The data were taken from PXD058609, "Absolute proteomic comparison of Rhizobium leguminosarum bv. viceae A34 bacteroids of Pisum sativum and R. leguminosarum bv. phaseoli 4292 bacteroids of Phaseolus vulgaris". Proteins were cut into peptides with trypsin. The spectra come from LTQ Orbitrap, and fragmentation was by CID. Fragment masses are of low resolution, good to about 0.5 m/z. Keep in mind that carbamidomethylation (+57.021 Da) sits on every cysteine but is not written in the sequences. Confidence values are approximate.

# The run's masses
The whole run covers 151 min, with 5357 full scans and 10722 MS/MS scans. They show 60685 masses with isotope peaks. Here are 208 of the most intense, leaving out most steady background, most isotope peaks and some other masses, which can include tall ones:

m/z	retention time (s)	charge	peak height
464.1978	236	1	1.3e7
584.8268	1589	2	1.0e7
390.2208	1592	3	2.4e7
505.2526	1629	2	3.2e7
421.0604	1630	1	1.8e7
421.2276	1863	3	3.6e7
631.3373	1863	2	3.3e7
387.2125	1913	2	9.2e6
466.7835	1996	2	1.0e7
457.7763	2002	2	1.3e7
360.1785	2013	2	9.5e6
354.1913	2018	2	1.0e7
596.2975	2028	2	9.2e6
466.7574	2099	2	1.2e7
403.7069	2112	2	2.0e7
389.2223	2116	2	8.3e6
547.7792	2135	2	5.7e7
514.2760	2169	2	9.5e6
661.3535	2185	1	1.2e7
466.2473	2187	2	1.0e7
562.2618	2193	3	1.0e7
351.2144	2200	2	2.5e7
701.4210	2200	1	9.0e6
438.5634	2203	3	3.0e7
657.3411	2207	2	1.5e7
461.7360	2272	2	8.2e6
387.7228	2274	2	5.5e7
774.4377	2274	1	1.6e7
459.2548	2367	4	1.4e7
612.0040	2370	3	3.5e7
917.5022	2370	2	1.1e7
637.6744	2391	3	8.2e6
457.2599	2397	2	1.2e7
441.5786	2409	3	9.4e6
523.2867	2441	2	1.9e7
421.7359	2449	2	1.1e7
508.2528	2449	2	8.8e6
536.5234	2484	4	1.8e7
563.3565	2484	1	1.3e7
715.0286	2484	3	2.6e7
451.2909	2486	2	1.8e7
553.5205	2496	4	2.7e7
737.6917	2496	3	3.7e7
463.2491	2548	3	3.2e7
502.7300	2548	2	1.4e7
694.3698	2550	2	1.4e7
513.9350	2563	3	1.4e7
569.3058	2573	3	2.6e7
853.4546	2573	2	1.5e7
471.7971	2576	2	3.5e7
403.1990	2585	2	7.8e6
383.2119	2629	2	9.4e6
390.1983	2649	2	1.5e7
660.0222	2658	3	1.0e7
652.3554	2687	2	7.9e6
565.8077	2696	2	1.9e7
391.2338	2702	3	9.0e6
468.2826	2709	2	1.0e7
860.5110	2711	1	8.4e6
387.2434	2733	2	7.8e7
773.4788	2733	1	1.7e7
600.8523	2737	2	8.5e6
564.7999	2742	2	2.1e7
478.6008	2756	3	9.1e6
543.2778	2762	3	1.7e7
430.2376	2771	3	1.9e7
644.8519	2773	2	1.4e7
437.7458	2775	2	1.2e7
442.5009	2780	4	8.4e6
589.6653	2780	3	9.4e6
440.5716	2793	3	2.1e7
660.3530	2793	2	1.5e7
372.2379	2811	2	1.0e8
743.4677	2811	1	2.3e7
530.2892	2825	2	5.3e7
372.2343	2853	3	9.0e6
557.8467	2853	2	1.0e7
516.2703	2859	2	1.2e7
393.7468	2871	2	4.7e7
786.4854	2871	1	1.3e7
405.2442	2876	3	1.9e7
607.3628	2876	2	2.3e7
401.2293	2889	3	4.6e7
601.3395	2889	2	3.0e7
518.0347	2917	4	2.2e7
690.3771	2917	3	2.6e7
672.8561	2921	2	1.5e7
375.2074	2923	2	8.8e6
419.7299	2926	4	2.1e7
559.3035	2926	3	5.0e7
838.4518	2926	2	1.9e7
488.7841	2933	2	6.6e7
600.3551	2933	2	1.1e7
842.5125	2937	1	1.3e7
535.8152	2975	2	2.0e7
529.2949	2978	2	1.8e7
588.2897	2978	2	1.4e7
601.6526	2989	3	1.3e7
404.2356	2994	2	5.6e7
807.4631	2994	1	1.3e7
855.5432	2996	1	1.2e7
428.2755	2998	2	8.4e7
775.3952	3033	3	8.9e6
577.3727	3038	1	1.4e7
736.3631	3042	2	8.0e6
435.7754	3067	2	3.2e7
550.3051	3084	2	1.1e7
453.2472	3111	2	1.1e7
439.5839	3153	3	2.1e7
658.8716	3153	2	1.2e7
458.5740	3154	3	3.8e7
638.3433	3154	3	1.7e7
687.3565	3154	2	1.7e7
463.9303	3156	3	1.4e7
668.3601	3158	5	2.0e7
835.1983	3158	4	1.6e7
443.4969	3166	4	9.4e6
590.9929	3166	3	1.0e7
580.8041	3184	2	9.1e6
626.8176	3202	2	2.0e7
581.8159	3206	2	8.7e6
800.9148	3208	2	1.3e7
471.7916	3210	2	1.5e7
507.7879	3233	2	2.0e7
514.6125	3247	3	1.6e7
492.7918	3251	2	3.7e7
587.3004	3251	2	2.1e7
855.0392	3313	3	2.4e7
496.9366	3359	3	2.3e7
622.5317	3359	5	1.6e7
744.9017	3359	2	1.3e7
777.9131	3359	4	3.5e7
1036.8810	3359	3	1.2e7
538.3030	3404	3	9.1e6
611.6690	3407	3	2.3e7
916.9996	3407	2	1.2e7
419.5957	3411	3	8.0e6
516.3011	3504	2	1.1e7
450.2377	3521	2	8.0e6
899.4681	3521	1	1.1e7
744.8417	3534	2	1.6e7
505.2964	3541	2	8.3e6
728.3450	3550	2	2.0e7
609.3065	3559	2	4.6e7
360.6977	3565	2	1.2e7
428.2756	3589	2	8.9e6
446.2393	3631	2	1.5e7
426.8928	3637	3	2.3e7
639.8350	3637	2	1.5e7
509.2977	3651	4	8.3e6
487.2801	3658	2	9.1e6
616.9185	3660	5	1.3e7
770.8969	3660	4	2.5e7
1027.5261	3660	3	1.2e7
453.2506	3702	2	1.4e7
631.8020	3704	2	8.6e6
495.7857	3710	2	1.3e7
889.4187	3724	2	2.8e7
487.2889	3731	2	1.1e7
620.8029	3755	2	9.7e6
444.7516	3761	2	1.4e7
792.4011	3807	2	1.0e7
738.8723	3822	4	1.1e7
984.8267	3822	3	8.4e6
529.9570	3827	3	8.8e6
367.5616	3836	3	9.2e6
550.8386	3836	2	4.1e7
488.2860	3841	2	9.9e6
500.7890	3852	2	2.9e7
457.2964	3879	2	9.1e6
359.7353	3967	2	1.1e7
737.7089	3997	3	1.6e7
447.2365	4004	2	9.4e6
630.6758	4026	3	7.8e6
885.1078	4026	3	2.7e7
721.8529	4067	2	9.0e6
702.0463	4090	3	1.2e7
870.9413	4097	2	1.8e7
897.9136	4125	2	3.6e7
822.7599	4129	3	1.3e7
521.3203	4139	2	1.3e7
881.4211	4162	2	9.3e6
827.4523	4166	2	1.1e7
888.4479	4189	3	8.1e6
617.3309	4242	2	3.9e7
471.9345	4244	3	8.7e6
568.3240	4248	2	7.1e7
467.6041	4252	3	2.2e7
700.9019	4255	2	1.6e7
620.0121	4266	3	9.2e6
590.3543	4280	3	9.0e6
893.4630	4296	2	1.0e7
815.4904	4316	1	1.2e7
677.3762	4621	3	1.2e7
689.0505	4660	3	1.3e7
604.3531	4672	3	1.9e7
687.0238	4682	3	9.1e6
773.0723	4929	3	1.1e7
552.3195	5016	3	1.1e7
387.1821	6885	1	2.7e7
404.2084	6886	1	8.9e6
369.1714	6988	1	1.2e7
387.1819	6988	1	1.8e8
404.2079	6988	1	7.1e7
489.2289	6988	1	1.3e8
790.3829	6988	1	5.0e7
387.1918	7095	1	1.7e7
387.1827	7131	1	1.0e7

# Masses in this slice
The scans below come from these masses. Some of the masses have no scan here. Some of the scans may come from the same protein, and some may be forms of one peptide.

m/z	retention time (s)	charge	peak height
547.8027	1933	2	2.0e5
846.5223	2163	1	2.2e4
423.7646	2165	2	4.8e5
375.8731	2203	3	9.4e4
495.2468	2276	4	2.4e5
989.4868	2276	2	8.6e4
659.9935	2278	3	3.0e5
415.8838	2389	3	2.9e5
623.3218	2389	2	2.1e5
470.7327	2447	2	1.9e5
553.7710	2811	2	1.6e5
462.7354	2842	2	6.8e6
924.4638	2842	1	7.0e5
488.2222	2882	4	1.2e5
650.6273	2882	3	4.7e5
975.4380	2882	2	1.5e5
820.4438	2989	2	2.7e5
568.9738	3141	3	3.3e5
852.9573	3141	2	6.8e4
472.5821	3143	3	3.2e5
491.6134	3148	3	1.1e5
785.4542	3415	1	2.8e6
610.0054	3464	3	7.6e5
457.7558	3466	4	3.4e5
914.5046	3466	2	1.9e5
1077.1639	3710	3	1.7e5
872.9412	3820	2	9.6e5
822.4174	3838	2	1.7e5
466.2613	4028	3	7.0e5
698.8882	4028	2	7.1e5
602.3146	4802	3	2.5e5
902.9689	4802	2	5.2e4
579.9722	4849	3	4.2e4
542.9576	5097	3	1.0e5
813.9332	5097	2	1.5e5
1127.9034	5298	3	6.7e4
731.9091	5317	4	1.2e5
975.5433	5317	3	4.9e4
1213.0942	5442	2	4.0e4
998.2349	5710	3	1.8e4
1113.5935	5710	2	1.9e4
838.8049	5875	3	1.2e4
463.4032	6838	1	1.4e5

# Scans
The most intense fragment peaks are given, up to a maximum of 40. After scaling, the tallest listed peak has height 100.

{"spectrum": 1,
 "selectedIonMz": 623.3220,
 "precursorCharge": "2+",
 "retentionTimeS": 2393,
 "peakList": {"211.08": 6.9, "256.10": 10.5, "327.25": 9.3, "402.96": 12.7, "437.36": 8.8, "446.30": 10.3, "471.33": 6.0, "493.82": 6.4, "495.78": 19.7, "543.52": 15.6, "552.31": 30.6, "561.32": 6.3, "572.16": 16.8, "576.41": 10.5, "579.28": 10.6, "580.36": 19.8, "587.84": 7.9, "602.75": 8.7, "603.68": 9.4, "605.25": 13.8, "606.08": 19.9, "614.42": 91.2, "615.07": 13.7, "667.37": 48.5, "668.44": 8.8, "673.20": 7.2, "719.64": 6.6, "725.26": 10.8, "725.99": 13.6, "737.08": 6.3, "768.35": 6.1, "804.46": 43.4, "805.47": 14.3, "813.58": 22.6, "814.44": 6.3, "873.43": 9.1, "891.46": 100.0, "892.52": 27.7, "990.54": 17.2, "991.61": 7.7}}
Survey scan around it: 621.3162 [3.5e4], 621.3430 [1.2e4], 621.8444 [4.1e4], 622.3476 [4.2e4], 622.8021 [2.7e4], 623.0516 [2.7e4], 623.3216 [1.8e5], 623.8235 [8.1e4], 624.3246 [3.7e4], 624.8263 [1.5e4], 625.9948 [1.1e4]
Best hit: AALVSHSNFGSR (firm)
Matched peaks: 580.36 [y5+] | 667.37 [y6+ +S] | 804.46 [y7+ +H] | 402.96 [y7++] | 891.46 [y8+ +S] | 446.30 [y8++] | 990.54 [y9+ +V] | 495.78 [y9++] | 552.31 [y10++ +L] | 587.84 [y11++ +A] | 256.10 [b3+ +AAL] | 579.28 [b6+ +VSH] | 873.43 [y8-H2O+] | 437.36 [y8-H2O++] | 543.52 [y10-H2O++] | 561.32 [b6-H2O+] | 327.25 [a4+] | 614.42 [precursor-H2O++] | 668.44 [y6+ iso1] | 805.47 [y7+ iso1] | 892.52 [y8+ iso1] | 991.61 [y9+ iso1]

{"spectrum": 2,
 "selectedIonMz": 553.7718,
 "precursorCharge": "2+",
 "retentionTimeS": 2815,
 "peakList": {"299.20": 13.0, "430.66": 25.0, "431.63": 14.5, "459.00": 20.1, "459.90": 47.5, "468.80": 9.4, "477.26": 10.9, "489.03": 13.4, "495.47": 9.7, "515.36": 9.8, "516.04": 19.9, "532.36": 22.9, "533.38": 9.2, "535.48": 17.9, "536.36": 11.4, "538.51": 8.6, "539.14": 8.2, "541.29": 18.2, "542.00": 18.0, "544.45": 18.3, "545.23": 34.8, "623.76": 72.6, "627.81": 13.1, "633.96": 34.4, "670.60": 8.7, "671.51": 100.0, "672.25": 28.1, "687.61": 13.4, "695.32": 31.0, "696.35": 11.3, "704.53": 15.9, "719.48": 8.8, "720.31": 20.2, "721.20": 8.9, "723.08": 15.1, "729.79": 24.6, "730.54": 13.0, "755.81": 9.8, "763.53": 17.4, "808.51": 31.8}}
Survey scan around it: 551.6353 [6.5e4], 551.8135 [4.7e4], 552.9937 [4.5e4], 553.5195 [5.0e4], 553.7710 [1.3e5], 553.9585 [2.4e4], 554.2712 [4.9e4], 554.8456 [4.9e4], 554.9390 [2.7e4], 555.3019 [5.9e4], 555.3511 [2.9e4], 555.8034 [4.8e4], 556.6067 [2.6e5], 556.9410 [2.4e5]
Best hit: IGQICADAMK (good)
Matched peaks: 535.48 [y5+] | 695.32 [y6+ +C] | 808.51 [y7+ +I] | 468.80 [y8++ +Q] | 299.20 [b3+ +IGQ] | 545.23 [precursor-H2O++] | 696.35 [y6+ iso1]

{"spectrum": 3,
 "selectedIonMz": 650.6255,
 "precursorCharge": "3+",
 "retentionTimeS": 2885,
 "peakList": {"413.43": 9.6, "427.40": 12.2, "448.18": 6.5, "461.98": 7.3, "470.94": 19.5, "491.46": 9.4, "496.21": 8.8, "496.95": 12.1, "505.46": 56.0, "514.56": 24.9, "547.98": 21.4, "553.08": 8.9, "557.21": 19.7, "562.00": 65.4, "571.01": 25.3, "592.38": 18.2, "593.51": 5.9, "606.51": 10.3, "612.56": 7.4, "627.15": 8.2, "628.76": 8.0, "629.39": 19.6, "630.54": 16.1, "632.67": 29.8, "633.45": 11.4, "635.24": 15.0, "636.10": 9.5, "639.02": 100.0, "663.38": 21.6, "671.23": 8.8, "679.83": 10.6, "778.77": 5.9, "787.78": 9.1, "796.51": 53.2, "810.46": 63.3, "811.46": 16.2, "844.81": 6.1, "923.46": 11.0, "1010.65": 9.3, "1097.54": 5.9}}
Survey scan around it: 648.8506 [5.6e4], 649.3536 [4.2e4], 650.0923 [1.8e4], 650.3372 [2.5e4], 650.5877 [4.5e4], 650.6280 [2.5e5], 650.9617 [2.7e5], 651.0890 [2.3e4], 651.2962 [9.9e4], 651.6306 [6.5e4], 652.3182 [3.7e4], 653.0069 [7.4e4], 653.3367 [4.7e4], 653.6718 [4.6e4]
Best hit: DFNHDSHSSIFATDQTK (firm)
Matched peaks: 491.46 [y4+] | 592.38 [y5+ +T] | 663.38 [y6+ +A] | 810.46 [y7+ +F] | 923.46 [y8+ +I] | 1010.65 [y9+ +S] | 1097.54 [y10+ +S] | 844.81 [y15++] | 612.56 [y16+++ +F] | 629.39 [b5+] | 427.40 [b7++ +SH] | 470.94 [b8++ +S] | 514.56 [b9++ +S] | 571.01 [b10++ +I] | 679.83 [b12++ +FA] | 496.21 [b4-H2O+] | 562.00 [b10-H2O++] | 505.46 [b9-H2O++ or y9++] | 787.78 [y14++ or b14++] | 593.51 [y5+ iso1] | 811.46 [y7+ iso1]

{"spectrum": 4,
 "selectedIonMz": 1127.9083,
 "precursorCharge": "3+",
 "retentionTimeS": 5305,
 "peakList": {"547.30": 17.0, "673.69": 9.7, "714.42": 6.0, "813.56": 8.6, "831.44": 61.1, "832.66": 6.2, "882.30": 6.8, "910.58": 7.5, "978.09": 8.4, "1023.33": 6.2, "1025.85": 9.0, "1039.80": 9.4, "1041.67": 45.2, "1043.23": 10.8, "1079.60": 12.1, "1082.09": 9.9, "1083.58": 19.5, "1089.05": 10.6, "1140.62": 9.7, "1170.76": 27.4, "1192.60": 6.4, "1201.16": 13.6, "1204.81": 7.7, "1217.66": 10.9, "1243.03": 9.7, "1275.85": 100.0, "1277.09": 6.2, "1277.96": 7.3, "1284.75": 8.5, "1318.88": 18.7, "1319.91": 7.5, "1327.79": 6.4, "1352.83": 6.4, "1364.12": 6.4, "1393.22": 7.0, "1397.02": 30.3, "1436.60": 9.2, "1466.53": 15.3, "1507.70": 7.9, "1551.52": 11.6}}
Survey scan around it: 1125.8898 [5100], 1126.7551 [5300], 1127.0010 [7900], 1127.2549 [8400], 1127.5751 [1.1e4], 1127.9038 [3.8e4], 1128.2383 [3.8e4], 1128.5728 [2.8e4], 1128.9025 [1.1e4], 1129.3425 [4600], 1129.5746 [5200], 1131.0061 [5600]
Best hit: none found

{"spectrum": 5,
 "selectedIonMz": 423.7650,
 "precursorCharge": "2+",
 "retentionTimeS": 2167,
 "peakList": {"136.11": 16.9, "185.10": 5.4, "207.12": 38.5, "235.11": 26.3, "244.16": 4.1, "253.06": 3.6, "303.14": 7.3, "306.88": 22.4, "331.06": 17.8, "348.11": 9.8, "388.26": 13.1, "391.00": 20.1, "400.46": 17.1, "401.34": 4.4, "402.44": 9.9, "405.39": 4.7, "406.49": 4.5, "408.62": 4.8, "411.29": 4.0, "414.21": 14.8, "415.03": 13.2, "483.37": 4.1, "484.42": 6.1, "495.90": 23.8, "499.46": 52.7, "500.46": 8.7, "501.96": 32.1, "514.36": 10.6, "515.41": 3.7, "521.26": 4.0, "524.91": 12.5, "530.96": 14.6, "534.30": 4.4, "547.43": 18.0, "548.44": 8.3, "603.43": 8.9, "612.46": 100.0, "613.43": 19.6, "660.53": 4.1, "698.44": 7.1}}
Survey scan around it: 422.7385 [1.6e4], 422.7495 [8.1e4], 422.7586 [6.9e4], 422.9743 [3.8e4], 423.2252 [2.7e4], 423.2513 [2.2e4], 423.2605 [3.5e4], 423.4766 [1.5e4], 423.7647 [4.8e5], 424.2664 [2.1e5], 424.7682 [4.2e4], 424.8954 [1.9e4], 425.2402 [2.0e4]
Best hit: AYLVRPK (firm)
Matched peaks: 244.16 [y2+ +PK] | 400.46 [y3+ +R] | 499.46 [y4+ +V] | 612.46 [y5+ +L] | 306.88 [y5++] | 388.26 [y6++ +Y] | 235.11 [b2+ +AY] | 348.11 [b3+ +L] | 603.43 [b5+ +VR] | 207.12 [a2+] | 136.11 [immonium Y] | 401.34 [y3+ iso1] | 500.46 [y4+ iso1] | 613.43 [y5+ iso1]

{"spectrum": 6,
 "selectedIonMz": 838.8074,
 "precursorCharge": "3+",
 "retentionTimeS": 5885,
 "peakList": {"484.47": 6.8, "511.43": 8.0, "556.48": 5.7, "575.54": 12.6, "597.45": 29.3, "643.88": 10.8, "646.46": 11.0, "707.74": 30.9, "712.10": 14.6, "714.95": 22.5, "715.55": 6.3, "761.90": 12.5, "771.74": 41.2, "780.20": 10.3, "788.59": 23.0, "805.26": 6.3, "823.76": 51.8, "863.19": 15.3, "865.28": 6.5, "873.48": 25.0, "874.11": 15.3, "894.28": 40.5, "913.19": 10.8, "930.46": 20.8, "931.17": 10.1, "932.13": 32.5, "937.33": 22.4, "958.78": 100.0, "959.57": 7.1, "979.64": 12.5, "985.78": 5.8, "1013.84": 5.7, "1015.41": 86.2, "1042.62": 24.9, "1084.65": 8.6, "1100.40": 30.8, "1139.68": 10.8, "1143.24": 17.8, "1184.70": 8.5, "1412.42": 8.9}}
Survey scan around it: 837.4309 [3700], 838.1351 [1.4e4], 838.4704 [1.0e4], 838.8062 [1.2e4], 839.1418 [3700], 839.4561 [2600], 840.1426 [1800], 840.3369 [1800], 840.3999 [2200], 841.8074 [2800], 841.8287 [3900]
Best hit: no peptide assigned

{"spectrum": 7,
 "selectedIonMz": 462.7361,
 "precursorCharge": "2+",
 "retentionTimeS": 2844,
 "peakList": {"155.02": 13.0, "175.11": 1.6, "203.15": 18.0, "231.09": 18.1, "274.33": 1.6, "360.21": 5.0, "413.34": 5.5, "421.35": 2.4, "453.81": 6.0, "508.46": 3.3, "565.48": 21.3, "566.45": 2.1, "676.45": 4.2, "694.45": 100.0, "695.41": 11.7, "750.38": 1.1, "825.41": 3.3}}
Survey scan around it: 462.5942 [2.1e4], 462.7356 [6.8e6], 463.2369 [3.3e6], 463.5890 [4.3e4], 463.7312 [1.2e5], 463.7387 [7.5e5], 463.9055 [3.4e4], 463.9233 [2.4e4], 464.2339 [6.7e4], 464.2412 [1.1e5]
Best hit: VMEGSFVR (firm)
Matched peaks: 175.11 [y1+ +R] | 274.33 [y2+ +V] | 421.35 [y3+ +F] | 508.46 [y4+ +S] | 565.48 [y5+ +G] | 694.45 [y6+ +E] | 825.41 [y7+ +M] | 413.34 [y7++] | 231.09 [b2+ +VM] | 360.21 [b3+ +E] | 750.38 [b7+] | 676.45 [y6-H2O+] | 203.15 [a2+] | 453.81 [precursor-H2O++] | 566.45 [y5+ iso1] | 695.41 [y6+ iso1]

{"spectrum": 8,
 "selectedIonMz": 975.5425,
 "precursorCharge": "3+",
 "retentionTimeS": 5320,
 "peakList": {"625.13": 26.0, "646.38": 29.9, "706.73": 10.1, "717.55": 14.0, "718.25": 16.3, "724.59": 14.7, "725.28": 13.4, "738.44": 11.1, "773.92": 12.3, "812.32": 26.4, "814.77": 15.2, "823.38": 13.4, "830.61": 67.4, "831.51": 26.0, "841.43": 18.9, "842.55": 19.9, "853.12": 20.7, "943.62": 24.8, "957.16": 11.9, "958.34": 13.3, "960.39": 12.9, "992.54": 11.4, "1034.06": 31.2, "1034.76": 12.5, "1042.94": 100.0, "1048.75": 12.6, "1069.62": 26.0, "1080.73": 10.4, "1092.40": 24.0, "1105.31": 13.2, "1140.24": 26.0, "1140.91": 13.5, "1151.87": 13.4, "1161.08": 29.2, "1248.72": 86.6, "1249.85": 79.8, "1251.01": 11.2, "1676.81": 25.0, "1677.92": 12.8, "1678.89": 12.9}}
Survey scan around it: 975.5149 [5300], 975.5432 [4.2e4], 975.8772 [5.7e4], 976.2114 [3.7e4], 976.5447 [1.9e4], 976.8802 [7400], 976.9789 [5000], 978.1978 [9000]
Best hit: SMTDGLHVGPILLGTALPAHILAPSVTSR (good)
Matched peaks: 646.38 [y6+] | 717.55 [y7+ +A] | 830.61 [y8+ +L] | 943.62 [y9+ +I] | 1080.73 [y10+ +H] | 1248.72 [y12+ +PA] | 625.13 [y12++] | 1042.94 [y21++] | 1092.40 [y22++ +V] | 1161.08 [y23++ +H] | 841.43 [b8+] | 1676.81 [b17+] | 1140.24 [b23++] | 823.38 [b8-H2O+] | 1034.06 [y21-H2O++ or y21-NH3++] | 1151.87 [y11+ or y23-H2O++] | 831.51 [y8+ iso1] | 1249.85 [y12+ iso1] | 1677.92 [b17+ iso1]

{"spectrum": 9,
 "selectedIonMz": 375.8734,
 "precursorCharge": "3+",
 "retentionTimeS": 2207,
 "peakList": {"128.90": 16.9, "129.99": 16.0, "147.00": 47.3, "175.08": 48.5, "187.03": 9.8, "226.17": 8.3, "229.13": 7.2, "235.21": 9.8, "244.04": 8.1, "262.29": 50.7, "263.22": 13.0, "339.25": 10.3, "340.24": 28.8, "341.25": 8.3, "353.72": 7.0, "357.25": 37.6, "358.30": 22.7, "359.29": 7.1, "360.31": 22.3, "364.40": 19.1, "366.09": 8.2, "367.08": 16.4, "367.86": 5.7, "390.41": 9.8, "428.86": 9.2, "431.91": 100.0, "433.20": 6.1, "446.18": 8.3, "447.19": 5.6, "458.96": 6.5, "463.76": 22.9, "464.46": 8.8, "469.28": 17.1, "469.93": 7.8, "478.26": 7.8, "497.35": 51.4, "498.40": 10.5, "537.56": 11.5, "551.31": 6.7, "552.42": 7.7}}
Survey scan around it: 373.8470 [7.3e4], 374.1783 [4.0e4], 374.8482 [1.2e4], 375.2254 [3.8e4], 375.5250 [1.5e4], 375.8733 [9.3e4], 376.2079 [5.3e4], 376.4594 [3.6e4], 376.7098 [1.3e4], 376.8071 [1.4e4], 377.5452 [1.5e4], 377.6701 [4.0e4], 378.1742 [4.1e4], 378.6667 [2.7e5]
Best hit: no reliable match

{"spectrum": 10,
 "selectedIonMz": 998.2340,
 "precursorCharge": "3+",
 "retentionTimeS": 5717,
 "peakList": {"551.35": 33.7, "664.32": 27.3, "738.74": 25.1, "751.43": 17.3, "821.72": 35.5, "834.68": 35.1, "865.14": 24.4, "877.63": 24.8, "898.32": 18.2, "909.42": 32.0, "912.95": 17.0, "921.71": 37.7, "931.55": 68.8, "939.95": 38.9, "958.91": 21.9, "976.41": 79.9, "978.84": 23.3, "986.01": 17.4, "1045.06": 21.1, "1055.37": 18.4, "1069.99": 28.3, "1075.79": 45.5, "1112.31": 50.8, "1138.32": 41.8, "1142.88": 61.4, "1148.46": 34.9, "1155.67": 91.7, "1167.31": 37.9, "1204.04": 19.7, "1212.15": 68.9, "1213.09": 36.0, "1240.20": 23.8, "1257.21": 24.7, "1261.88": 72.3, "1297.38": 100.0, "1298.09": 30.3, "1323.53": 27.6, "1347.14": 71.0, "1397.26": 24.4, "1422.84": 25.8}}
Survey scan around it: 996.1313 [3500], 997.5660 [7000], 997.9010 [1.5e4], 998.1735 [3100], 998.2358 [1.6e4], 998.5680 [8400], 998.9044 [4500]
Best hit: ANLVAVISNGTAVLGLGNIGPLASKPVMEGK picked at isotope +2 (good)
Matched peaks: 834.68 [y17++] | 976.41 [y20++ +AVL] | 1055.37 [y22++ +GT] | 1112.31 [y23++ +N] | 1155.67 [y24++ +S] | 1212.15 [y25++ +I] | 1261.88 [y26++ +V] | 1297.38 [y27++ +A] | 1347.14 [y28++ +V] | 898.32 [y28+++] | 1323.53 [b14+] | 751.43 [b8-NH3+] | 738.74 [b16-H2O++] | 664.32 [b7-NH3+ or y13++] | 1422.84 [b30++ or y14-H2O+]

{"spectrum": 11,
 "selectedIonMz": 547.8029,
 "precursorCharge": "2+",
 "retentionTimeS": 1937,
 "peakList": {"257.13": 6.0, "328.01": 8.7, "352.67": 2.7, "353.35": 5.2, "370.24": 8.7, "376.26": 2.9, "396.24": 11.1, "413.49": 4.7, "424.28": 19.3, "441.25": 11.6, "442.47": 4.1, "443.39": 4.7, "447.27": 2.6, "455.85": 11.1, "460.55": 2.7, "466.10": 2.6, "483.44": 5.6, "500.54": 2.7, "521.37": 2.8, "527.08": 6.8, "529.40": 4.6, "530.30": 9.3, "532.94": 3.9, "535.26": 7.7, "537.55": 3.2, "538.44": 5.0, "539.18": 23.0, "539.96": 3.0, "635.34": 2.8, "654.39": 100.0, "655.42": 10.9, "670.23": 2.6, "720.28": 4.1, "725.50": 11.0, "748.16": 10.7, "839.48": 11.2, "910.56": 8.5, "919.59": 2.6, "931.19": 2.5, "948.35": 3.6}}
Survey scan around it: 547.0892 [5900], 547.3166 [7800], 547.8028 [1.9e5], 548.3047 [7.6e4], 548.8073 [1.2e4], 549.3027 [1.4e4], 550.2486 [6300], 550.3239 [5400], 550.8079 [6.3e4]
Best hit: LAANAPGGPQAK (firm)
Matched peaks: 443.39 [y4+] | 654.39 [y7+ +PGG] | 328.01 [y7++] | 725.50 [y8+ +A] | 839.48 [y9+ +N] | 910.56 [y10+ +A] | 455.85 [y10++] | 370.24 [b4+] | 441.25 [b5+ +A] | 538.44 [b6+ +P] | 353.35 [b4-NH3+] | 424.28 [b5-NH3+] | 521.37 [b6-NH3+] | 635.34 [b8-NH3+] | 539.18 [precursor-H2O++] | 655.42 [y7+ iso1]

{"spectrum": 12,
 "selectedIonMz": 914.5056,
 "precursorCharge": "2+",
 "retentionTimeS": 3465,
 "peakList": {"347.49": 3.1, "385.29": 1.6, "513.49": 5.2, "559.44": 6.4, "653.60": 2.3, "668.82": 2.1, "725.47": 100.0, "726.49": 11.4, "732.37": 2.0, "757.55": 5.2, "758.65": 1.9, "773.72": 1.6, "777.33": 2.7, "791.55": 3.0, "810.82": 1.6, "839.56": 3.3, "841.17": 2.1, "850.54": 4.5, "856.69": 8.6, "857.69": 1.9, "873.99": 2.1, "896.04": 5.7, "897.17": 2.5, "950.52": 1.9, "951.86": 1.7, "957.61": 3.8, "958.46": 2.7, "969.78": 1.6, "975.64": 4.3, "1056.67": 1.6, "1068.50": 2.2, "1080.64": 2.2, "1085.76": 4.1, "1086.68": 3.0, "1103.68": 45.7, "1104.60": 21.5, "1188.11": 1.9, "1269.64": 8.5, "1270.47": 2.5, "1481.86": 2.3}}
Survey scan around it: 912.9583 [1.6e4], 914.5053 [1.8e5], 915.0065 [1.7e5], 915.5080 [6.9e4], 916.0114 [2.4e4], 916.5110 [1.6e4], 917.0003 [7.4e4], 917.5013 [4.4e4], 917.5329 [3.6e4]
Best hit: REINPDPKFGDLVVTK (good)
Matched peaks: 347.49 [y3+ +VTK] | 559.44 [y5+ +LV] | 1103.68 [y10+] | 513.49 [b4+] | 725.47 [b6+ +PD] | 950.52 [b8+ +PK] | 1269.64 [b11+ +FGD] | 1481.86 [b13+ +LV] | 1085.76 [y10-H2O+] | 1080.64 [b9-NH3+] | 726.49 [b6+ iso1] | 1104.60 [y10+ iso1] | 1270.47 [b11+ iso1]

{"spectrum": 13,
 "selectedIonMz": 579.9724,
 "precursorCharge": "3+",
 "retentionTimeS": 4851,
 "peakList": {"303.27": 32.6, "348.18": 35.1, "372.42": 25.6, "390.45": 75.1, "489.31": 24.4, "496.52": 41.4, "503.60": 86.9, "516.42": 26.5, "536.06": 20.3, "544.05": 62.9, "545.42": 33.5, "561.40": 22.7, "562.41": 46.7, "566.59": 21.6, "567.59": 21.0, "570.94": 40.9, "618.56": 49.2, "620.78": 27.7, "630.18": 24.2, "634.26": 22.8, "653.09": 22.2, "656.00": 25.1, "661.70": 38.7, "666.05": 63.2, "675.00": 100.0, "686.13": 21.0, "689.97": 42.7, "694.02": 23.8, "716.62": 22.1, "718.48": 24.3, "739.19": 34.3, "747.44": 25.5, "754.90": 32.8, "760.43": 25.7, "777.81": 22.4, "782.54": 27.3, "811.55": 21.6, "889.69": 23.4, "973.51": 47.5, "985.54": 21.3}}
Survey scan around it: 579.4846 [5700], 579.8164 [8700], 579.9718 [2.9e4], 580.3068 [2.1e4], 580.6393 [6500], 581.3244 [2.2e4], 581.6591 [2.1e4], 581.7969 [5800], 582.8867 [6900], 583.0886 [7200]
Best hit: DVRDFSALSLMISQR (firm)
Matched peaks: 303.27 [y2+ +QR] | 390.45 [y3+ +S] | 503.60 [y4+ +I] | 634.26 [y5+ +M] | 747.44 [y6+ +L] | 496.52 [b9++] | 618.56 [b11++ +LM] | 675.00 [b12++ +I] | 718.48 [b13++ +S] | 782.54 [b14++ +Q] | 372.42 [y3-H2O+]

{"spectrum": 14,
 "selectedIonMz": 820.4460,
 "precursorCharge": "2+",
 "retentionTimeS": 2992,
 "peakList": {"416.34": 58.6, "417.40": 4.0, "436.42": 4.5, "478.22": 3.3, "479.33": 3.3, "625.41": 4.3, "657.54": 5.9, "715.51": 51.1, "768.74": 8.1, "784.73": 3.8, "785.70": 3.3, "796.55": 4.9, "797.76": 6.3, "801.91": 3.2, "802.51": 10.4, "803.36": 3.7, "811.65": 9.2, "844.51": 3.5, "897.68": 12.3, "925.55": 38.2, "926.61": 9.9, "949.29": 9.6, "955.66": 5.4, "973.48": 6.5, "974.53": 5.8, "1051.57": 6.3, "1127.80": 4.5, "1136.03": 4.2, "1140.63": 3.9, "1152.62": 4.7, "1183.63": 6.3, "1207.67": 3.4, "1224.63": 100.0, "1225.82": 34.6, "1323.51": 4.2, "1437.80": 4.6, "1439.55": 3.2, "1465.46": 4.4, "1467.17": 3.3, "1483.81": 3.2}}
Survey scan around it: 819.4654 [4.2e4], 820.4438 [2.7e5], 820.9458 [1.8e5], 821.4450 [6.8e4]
Best hit: AIAALAREEPSDVAAR (firm)
Matched peaks: 416.34 [y4+] | 715.51 [y7+ +PSD] | 844.51 [y8+ +E] | 973.48 [y9+ +E] | 657.54 [y12++ +LAR] | 796.55 [b8+] | 925.55 [b9+ +E] | 1224.63 [b12+ +PSD] | 478.22 [y9-H2O++] | 1183.63 [y11-NH3+] | 1207.67 [b12-NH3+] | 811.65 [precursor-H2O++] | 417.40 [y4+ iso1] | 926.61 [b9+ iso1] | 1225.82 [b12+ iso1]

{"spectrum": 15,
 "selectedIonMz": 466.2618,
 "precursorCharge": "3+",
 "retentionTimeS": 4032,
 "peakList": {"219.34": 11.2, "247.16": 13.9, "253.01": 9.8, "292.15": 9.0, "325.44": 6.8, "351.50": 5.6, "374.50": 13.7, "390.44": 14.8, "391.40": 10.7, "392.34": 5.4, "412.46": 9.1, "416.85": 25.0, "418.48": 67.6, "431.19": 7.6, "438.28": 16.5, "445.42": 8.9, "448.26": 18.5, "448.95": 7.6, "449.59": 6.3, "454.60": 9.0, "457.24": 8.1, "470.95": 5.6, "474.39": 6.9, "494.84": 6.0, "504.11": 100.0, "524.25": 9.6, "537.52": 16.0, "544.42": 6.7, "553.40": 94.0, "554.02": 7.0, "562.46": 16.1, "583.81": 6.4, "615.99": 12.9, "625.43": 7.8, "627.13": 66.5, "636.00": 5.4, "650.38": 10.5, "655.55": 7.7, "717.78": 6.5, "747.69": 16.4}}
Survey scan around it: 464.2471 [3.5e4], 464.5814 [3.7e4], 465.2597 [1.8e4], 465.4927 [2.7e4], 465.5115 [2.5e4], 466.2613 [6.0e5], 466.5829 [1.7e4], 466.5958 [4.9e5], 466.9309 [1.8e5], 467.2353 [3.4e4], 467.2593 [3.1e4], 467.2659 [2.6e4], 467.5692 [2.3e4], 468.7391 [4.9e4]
Best hit: SGFVMKPIFTAAK (firm)
Matched peaks: 390.44 [y4+] | 537.52 [y5+ +F] | 438.28 [y8++ +KPI] | 504.11 [y9++ +M] | 553.40 [y10++ +V] | 627.13 [y11++ +F] | 418.48 [y11+++] | 655.55 [y12++ +G] | 292.15 [b3+ +SGF] | 431.19 [b8++] | 374.50 [b7++ or y7++] | 650.38 [b6+ or y6+] | 747.69 [y7+ or b7+]

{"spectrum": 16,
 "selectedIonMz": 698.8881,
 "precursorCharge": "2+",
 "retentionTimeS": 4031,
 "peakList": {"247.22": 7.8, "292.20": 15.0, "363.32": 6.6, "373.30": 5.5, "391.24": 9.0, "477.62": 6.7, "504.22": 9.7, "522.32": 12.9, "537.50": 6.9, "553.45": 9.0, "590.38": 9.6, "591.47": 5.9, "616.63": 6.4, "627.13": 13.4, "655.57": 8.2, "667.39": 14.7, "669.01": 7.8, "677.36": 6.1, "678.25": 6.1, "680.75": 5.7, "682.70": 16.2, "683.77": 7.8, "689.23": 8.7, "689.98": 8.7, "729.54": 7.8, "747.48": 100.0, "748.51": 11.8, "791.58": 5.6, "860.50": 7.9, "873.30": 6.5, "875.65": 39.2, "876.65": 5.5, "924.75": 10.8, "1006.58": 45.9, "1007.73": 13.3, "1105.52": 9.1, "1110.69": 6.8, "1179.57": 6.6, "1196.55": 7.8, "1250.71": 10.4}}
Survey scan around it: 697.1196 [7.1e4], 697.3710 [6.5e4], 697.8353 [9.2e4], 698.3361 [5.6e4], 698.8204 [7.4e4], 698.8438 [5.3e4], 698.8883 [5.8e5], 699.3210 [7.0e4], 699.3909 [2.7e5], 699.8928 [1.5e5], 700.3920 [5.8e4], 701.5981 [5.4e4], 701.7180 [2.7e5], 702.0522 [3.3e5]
The same neutral mass as scan 15, at another charge and at about the same time. Recurring here: scan 15's b3+, y5+, y10++, y11++ and y12++.
Best hit: SGFVMKPIFTAAK (firm)
Matched peaks: 537.50 [y5+] | 747.48 [y7+ +PI] | 875.65 [y8+ +K] | 1006.58 [y9+ +M] | 1105.52 [y10+ +V] | 553.45 [y10++] | 627.13 [y11++ +F] | 655.57 [y12++ +G] | 292.20 [b3+ +SGF] | 391.24 [b4+ +V] | 522.32 [b5+ +M] | 860.50 [b8+ +KPI] | 1179.57 [b11+ +FTA] | 590.38 [b11++] | 1250.71 [b12+ +A] | 363.32 [a4+] | 689.98 [precursor-H2O++] | 748.51 [y7+ iso1] | 876.65 [y8+ iso1] | 1007.73 [y9+ iso1]

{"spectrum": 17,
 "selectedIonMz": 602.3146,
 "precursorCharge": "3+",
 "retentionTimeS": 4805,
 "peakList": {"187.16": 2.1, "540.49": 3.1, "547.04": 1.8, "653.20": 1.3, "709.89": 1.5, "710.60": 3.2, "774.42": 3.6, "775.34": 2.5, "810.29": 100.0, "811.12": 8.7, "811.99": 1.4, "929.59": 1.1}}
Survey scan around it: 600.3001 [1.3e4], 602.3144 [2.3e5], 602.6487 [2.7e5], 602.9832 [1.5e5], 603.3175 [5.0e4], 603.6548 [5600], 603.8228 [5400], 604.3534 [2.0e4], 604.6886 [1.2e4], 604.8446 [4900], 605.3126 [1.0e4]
Best hit: SVAENIVYGAFDVVHGK (good)
Matched peaks: 929.59 [y9+] | 774.42 [y14++] | 810.29 [y15++ +A] | 540.49 [y15+++]

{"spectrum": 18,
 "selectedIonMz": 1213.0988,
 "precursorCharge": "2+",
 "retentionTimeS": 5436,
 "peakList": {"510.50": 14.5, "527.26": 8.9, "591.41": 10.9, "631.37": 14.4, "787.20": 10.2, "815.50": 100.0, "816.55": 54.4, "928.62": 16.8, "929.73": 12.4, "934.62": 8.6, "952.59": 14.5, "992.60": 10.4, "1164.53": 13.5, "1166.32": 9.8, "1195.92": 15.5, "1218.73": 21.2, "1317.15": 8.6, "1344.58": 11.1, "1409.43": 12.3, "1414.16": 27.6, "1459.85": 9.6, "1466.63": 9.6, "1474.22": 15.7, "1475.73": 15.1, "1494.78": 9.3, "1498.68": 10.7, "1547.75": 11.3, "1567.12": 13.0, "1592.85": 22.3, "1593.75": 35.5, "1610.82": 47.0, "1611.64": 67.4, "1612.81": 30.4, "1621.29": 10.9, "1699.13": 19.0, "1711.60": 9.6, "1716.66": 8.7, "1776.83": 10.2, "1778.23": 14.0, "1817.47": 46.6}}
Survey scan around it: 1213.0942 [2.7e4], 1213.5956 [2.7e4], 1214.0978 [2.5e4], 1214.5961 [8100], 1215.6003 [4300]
Best hit: AYSGETPVFGPDYLIPSPFDPR (tentative)
Matched peaks: 631.37 [y5+] | 815.50 [y7+ +PS] | 928.62 [y8+ +I] | 952.59 [b9+] | 1610.82 [b15+] | 591.41 [b6-H2O+] | 934.62 [b9-H2O+] | 1592.85 [b15-H2O+] | 816.55 [y7+ iso1] | 929.73 [y8+ iso1]

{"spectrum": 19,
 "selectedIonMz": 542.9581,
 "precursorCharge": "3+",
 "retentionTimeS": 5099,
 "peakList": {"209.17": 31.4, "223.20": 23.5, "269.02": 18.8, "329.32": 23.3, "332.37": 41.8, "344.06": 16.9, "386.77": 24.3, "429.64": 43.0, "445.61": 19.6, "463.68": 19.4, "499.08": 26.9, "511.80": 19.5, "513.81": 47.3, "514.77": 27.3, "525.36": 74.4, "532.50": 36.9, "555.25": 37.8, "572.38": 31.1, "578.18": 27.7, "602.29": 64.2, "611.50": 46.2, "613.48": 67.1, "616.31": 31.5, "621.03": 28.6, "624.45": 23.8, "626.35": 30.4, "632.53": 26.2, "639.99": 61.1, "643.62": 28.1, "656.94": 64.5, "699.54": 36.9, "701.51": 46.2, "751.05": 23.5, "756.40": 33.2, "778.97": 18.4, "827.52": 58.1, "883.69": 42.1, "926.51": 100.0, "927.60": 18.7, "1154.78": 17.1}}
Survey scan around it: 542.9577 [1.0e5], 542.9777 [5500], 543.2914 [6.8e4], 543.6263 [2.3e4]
Best hit: GVVNMAALAVVEASQPA (good)
Matched peaks: 602.29 [y6+] | 701.51 [y7+ +V] | 572.38 [b6+] | 643.62 [b7+ +A] | 756.40 [b8+ +L] | 827.52 [b9+ +A] | 926.51 [b10+ +V] | 463.68 [b10++] | 1154.78 [b12+ +VE] | 578.18 [b12++] | 613.48 [b13++ +A] | 656.94 [b14++ +S] | 927.60 [b10+ iso1]

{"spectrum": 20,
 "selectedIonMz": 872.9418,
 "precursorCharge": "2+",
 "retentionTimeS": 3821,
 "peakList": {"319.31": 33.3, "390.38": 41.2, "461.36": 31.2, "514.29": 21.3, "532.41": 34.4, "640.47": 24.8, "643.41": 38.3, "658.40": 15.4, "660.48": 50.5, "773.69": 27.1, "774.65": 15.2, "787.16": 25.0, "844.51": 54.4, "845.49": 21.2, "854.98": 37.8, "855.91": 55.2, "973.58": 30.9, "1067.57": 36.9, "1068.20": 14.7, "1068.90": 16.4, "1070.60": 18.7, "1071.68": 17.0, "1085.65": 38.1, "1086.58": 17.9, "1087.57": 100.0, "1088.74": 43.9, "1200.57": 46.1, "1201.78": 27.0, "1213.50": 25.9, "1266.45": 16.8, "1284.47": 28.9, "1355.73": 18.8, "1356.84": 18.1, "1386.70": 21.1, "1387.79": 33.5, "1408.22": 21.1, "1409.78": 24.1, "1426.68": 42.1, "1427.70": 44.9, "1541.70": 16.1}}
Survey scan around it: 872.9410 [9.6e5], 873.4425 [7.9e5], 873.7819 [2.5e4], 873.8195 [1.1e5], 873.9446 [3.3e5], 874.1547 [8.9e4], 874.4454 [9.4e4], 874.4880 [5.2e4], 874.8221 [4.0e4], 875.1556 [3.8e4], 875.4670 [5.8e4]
Best hit: ATSVGEINEAIQAAAN(deam)GK (good)
Matched peaks: 319.31 [y3+ +N(deam)GK] | 390.38 [y4+ +A] | 461.36 [y5+ +A] | 532.41 [y6+ +A] | 660.48 [y7+ +Q] | 773.69 [y8+ +I] | 844.51 [y9+ +A] | 973.58 [y10+ +E] | 1087.57 [y11+ +N] | 1200.57 [y12+ +I] | 1386.70 [y14+ +GE] | 787.16 [y16++ +SV] | 658.40 [b7+] | 1085.65 [b11+] | 1213.50 [b12+ +Q] | 1355.73 [b14+ +AA] | 1426.68 [b15+ +A] | 1541.70 [b16+ +N(deam)] | 514.29 [y6-H2O+] | 1070.60 [y11-NH3+] | 640.47 [b7-H2O+] | 1067.57 [b11-H2O+] | 1409.78 [b15-NH3+] | 774.65 [y8+ iso1] | 845.49 [y9+ iso1] | 1086.58 [b11+ iso1] | 1088.74 [y11+ iso1] | 1356.84 [b14+ iso1] | 1427.70 [b15+ iso1]

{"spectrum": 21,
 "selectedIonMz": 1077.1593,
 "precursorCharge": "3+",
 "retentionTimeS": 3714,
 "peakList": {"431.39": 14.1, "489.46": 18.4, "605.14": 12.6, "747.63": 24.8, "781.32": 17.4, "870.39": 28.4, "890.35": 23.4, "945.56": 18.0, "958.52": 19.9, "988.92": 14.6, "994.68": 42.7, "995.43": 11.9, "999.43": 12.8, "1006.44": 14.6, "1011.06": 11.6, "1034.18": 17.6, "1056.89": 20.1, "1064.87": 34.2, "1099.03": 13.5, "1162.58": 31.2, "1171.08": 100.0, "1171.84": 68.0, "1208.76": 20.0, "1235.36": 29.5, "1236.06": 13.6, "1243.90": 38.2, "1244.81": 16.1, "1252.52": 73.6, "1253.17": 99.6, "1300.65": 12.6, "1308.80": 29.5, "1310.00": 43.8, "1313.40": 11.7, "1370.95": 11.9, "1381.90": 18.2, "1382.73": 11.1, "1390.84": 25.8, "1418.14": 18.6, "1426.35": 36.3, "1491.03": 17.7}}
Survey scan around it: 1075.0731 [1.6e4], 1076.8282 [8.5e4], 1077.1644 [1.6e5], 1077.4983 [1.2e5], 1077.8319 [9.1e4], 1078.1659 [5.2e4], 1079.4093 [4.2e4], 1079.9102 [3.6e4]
Best hit: TFEAYIYPDVNHGFHNDSTPRYDEAAAK picked at isotope +1 (tentative) or TFEAYIYPDVNHGFHN(deam)DSTPRYDEAAAK (speculative) or TFEAYIYPDVN(deam)HGFHNDSTPRYDEAAAK (speculative)
Matched peaks (best match): 489.46 [y5+] | 1208.76 [y11+] | 605.14 [y11++] | 890.35 [y16++] | 958.52 [y17++ +H] | 1064.87 [y19++ +VN] | 1171.08 [y21++ +PD] | 781.32 [y21+++] | 1252.52 [y22++ +Y] | 1390.84 [y24++ +YI] | 1426.35 [y25++ +A] | 1491.03 [y26++ +E] | 1011.06 [b17++] | 1370.95 [b23++] | 1006.44 [y18-H2O++] | 870.39 [b7-H2O+] | 1313.40 [b22++ or b11+]

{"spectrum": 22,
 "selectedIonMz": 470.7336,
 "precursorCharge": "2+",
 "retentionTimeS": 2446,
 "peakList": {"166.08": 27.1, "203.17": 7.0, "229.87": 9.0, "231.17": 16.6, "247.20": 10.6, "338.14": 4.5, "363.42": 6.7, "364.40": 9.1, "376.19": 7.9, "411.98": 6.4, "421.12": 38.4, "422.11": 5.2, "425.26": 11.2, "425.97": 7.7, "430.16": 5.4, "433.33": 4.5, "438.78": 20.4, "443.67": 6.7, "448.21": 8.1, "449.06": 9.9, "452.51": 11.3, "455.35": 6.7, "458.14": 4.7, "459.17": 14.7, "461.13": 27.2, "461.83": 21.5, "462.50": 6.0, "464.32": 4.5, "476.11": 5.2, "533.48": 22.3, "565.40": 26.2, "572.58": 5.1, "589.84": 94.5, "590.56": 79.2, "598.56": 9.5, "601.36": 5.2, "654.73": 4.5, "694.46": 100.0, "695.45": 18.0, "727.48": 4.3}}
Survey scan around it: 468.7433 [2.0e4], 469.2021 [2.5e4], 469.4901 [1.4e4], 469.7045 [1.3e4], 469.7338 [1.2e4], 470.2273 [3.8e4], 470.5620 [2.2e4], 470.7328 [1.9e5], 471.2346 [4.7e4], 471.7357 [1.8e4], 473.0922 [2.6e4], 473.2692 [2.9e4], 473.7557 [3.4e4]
Relative to scan 7, this peptide measures about 16.00 Da heavier. Shared peaks include that scan's y5+ and y6+. Shifted by that mass: scan 7's b2+ to 247.20, b3+ to 376.19.
Best hit: VM(ox)EGSFVR (good)
Matched peaks: 565.40 [y5+] | 694.46 [y6+ +E] | 247.20 [b2+ +VM(ox)] | 376.19 [b3+ +E] | 433.33 [b4+ +G] | 421.12 [y7++ or y3+] | 461.83 [precursor-H2O++] | 695.45 [y6+ iso1]

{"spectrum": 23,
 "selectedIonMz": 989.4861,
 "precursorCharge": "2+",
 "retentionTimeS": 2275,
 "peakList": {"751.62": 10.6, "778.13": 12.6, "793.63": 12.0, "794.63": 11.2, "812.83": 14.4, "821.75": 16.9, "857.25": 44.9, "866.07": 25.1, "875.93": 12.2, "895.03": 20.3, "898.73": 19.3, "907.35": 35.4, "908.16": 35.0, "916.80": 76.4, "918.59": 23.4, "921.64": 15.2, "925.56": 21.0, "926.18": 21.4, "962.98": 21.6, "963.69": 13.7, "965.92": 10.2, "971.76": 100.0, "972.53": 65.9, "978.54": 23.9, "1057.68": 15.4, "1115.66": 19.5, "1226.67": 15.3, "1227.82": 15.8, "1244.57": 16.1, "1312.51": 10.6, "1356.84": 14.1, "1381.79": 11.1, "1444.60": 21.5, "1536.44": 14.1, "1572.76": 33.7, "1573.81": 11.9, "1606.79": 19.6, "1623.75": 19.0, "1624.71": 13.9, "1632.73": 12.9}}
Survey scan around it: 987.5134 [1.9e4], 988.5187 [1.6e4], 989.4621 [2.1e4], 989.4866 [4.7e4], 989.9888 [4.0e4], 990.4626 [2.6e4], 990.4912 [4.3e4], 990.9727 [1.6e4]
Compared with scan 1, this peptide measures about 732.33 Da heavier. Shifted by that mass, divided by the ion's charge: scan 1's y5+ to 1312.51 (y12+ here), y8+ to 1623.75 (y15+ here), y10++ to 918.59 (y17++ here).
Best hit: AALVSHSNFGSRESESATK (firm)
Matched peaks: 907.35 [y8+] | 1312.51 [y12+] | 1623.75 [y15+ +SHS] | 918.59 [y17++ +LV] | 1227.82 [b12+] | 1356.84 [b13+ +E] | 1572.76 [b15+ +SE] | 866.07 [b17++ +SA] | 916.80 [b18++ +T] | 1606.79 [y15-NH3+] | 1573.81 [b15+ iso1] | 1624.71 [y15+ iso1]

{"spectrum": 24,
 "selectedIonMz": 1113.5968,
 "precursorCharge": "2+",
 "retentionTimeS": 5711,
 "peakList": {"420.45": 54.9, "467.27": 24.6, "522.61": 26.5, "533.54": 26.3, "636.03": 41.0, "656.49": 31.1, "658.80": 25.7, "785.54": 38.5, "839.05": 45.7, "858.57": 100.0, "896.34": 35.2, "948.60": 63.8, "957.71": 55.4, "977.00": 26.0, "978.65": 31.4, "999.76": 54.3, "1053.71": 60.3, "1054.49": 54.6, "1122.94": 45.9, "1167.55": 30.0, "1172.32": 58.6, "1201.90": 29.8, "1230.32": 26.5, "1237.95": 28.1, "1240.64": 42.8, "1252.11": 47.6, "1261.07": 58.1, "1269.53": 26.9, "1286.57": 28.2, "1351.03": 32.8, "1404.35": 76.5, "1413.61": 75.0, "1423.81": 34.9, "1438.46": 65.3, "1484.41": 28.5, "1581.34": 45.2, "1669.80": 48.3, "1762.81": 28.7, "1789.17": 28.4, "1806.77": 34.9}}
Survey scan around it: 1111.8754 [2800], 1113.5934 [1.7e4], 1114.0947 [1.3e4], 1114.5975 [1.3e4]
Best hit: LGTPFATDYFGVVPDLITTAK (good)
Matched peaks: 420.45 [y4+] | 533.54 [y5+ +I] | 858.57 [y8+ +PDL] | 957.71 [y9+ +V] | 1261.07 [y12+ +FGV] | 1423.81 [y13+ +Y] | 1269.53 [b12+] | 785.54 [b8-H2O+] | 948.60 [b9-H2O+] | 1789.17 [b17-H2O+]

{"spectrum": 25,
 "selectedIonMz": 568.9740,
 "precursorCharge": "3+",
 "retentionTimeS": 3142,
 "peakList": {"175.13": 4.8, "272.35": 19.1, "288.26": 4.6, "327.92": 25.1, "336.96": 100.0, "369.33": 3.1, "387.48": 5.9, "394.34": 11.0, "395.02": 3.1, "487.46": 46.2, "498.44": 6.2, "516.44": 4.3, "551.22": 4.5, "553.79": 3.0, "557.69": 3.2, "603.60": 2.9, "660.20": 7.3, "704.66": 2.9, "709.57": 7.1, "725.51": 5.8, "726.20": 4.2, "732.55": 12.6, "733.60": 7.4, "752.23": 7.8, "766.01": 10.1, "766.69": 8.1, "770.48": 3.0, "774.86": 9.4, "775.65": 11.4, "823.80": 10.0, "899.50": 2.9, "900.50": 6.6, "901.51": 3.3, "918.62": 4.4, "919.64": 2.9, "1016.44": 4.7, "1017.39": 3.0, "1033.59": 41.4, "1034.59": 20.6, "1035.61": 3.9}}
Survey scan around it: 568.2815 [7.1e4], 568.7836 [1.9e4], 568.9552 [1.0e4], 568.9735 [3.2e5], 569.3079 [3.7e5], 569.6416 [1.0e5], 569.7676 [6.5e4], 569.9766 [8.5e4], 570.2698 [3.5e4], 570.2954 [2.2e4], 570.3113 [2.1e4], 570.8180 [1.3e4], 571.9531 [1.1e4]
Best hit: RVIFSEGEDERVLR (firm)
Matched peaks: 175.13 [y1+ +R] | 288.26 [y2+ +L] | 387.48 [y3+ +V] | 272.35 [y4++ +R] | 336.96 [y5++ +E] | 394.34 [y6++ +D] | 487.46 [y8++ +GE] | 725.51 [y12++] | 774.86 [y13++ +V] | 516.44 [b4+] | 603.60 [b5+ +S] | 732.55 [b6+ +E] | 918.62 [b8+ +GE] | 1033.59 [b9+ +D] | 709.57 [b12++ +ERV] | 770.48 [y6-NH3+] | 899.50 [y7-NH3+] | 498.44 [b4-H2O+] | 900.50 [b8-H2O+] | 766.01 [b13++ or y13-H2O++] | 733.60 [b6+ iso1] | 901.51 [b8-H2O+ iso1] | 919.64 [b8+ iso1] | 1034.59 [b9+ iso1]

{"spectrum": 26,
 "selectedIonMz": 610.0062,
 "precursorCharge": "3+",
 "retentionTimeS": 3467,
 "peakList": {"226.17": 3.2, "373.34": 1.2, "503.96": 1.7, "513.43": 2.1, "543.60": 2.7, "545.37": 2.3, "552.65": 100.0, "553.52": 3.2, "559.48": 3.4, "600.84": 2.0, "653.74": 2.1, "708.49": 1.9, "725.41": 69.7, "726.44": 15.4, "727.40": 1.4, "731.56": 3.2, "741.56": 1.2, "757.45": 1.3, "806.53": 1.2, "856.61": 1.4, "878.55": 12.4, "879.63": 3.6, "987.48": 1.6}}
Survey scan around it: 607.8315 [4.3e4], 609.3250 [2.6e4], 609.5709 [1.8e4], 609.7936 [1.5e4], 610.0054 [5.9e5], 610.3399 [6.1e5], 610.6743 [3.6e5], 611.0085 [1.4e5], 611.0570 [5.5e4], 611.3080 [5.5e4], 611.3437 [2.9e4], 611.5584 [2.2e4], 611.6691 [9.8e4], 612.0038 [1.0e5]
The same neutral mass as scan 12, in a different charge state and at about the same time. Recurring here: scan 12's b4+, b6+ and y5+.
Best hit: REINPDPKFGDLVVTK (good)
Matched peaks: 559.48 [y5+] | 731.56 [y7+ +GD] | 878.55 [y8+ +F] | 552.65 [y10++ +PK] | 513.43 [b4+] | 725.41 [b6+ +PD] | 543.60 [y10-H2O++] | 726.44 [b6+ iso1] | 879.63 [y8+ iso1]

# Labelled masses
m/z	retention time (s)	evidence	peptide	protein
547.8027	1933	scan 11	LAANAPGGPQAK	bauA
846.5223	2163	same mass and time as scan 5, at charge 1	AYLVRPK	Dienelactone hydrolase family protein (A0A2Z4YV93)
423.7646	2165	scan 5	AYLVRPK	Dienelactone hydrolase family protein (A0A2Z4YV93)
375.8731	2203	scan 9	not assigned	-
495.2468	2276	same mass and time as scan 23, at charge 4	AALVSHSNFGSRESESATK	NADP-dependent malic enzyme (A0A6P0D9G3)
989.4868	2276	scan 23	AALVSHSNFGSRESESATK	NADP-dependent malic enzyme (A0A6P0D9G3)
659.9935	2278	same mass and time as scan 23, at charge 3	AALVSHSNFGSRESESATK	NADP-dependent malic enzyme (A0A6P0D9G3)
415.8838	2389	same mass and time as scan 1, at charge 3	AALVSHSNFGSR	NADP-dependent malic enzyme (A0A6P0D9G3)
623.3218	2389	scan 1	AALVSHSNFGSR	NADP-dependent malic enzyme (A0A6P0D9G3)
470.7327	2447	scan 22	VM(ox)EGSFVR	epd
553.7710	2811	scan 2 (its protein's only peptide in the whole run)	IGQICADAMK	Biotin carboxylase (A0AAE2SWD8) (rests on one peptide)
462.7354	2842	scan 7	VMEGSFVR	epd
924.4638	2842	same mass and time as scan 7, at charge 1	VMEGSFVR	epd
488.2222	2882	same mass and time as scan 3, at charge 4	DFNHDSHSSIFATDQTK	epd
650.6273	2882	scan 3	DFNHDSHSSIFATDQTK	epd
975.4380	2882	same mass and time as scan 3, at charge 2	DFNHDSHSSIFATDQTK	epd
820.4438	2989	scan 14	AIAALAREEPSDVAAR	NADP-dependent malic enzyme (A0A6P0D9G3)
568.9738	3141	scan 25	RVIFSEGEDERVLR	NADP-dependent malic enzyme (A0A6P0D9G3)
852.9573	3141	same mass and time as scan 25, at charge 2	RVIFSEGEDERVLR	NADP-dependent malic enzyme (A0A6P0D9G3)
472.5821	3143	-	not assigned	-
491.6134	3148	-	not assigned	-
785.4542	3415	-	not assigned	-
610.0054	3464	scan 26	REINPDPKFGDLVVTK	rpsG
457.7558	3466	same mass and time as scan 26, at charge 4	REINPDPKFGDLVVTK	rpsG
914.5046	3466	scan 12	REINPDPKFGDLVVTK	rpsG
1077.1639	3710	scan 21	TFEAYIYPDVNHGFHNDSTPRYDEAAAK picked at isotope +1 (uncertain)	Dienelactone hydrolase family protein (A0A2Z4YV93), if the peptide is right
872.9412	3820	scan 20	ATSVGEINEAIQAAAN(deam)GK	epd
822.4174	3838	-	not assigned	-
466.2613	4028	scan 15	SGFVMKPIFTAAK	NADP-dependent malic enzyme (A0A6P0D9G3)
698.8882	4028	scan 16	SGFVMKPIFTAAK	NADP-dependent malic enzyme (A0A6P0D9G3)
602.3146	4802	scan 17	SVAENIVYGAFDVVHGK	rpsG
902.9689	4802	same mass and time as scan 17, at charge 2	SVAENIVYGAFDVVHGK	rpsG
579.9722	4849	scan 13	DVRDFSALSLMISQR	NADP-dependent malic enzyme (A0A6P0D9G3)
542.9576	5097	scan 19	GVVNMAALAVVEASQPA	NADP-dependent malic enzyme (A0A6P0D9G3)
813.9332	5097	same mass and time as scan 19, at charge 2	GVVNMAALAVVEASQPA	NADP-dependent malic enzyme (A0A6P0D9G3)
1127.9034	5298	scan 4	not assigned	-
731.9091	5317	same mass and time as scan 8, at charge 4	SMTDGLHVGPILLGTALPAHILAPSVTSR	NADP-dependent malic enzyme (A0A6P0D9G3)
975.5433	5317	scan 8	SMTDGLHVGPILLGTALPAHILAPSVTSR	NADP-dependent malic enzyme (A0A6P0D9G3)
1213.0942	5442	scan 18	AYSGETPVFGPDYLIPSPFDPR (uncertain)	NADP-dependent malic enzyme (A0A6P0D9G3), if the peptide is right
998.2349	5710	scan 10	ANLVAVISNGTAVLGLGNIGPLASKPVMEGK picked at isotope +2	NADP-dependent malic enzyme (A0A6P0D9G3)
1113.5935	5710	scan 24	LGTPFATDYFGVVPDLITTAK	bauA
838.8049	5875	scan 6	not assigned	-
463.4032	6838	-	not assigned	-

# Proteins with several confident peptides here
- Scans 1, 8, 10, 13, 14, 15, 16, 19, 23 and 25: 9 peptides of NADP-dependent malic enzyme (GUK36_04695, A0A6P0D9G3). These scans cover residues 77-107, 362-377, 439-451, 457-470, 589-603, 642-660 and 725-770 of its 770 residues. Scan 18 may belong here too.
- Scans 3, 7, 20 and 22: 3 peptides of Glyceraldehyde-3-phosphate dehydrogenase (epd, A0A2K9Z7Z0). These scans cover residues 253-270 and 286-310 of its 336 residues.
- Scans 11 and 24: 2 peptides of Beta-alanine--pyruvate aminotransferase (bauA, A0A2K9ZC56). These scans cover residues 98-109 and 266-286 of its 444 residues.
- Scans 12, 17 and 26: 2 peptides of Small ribosomal subunit protein uS7 (rpsG, A0A2K9Z0Z7). These scans cover residues 10-25 and 37-53 of its 156 residues.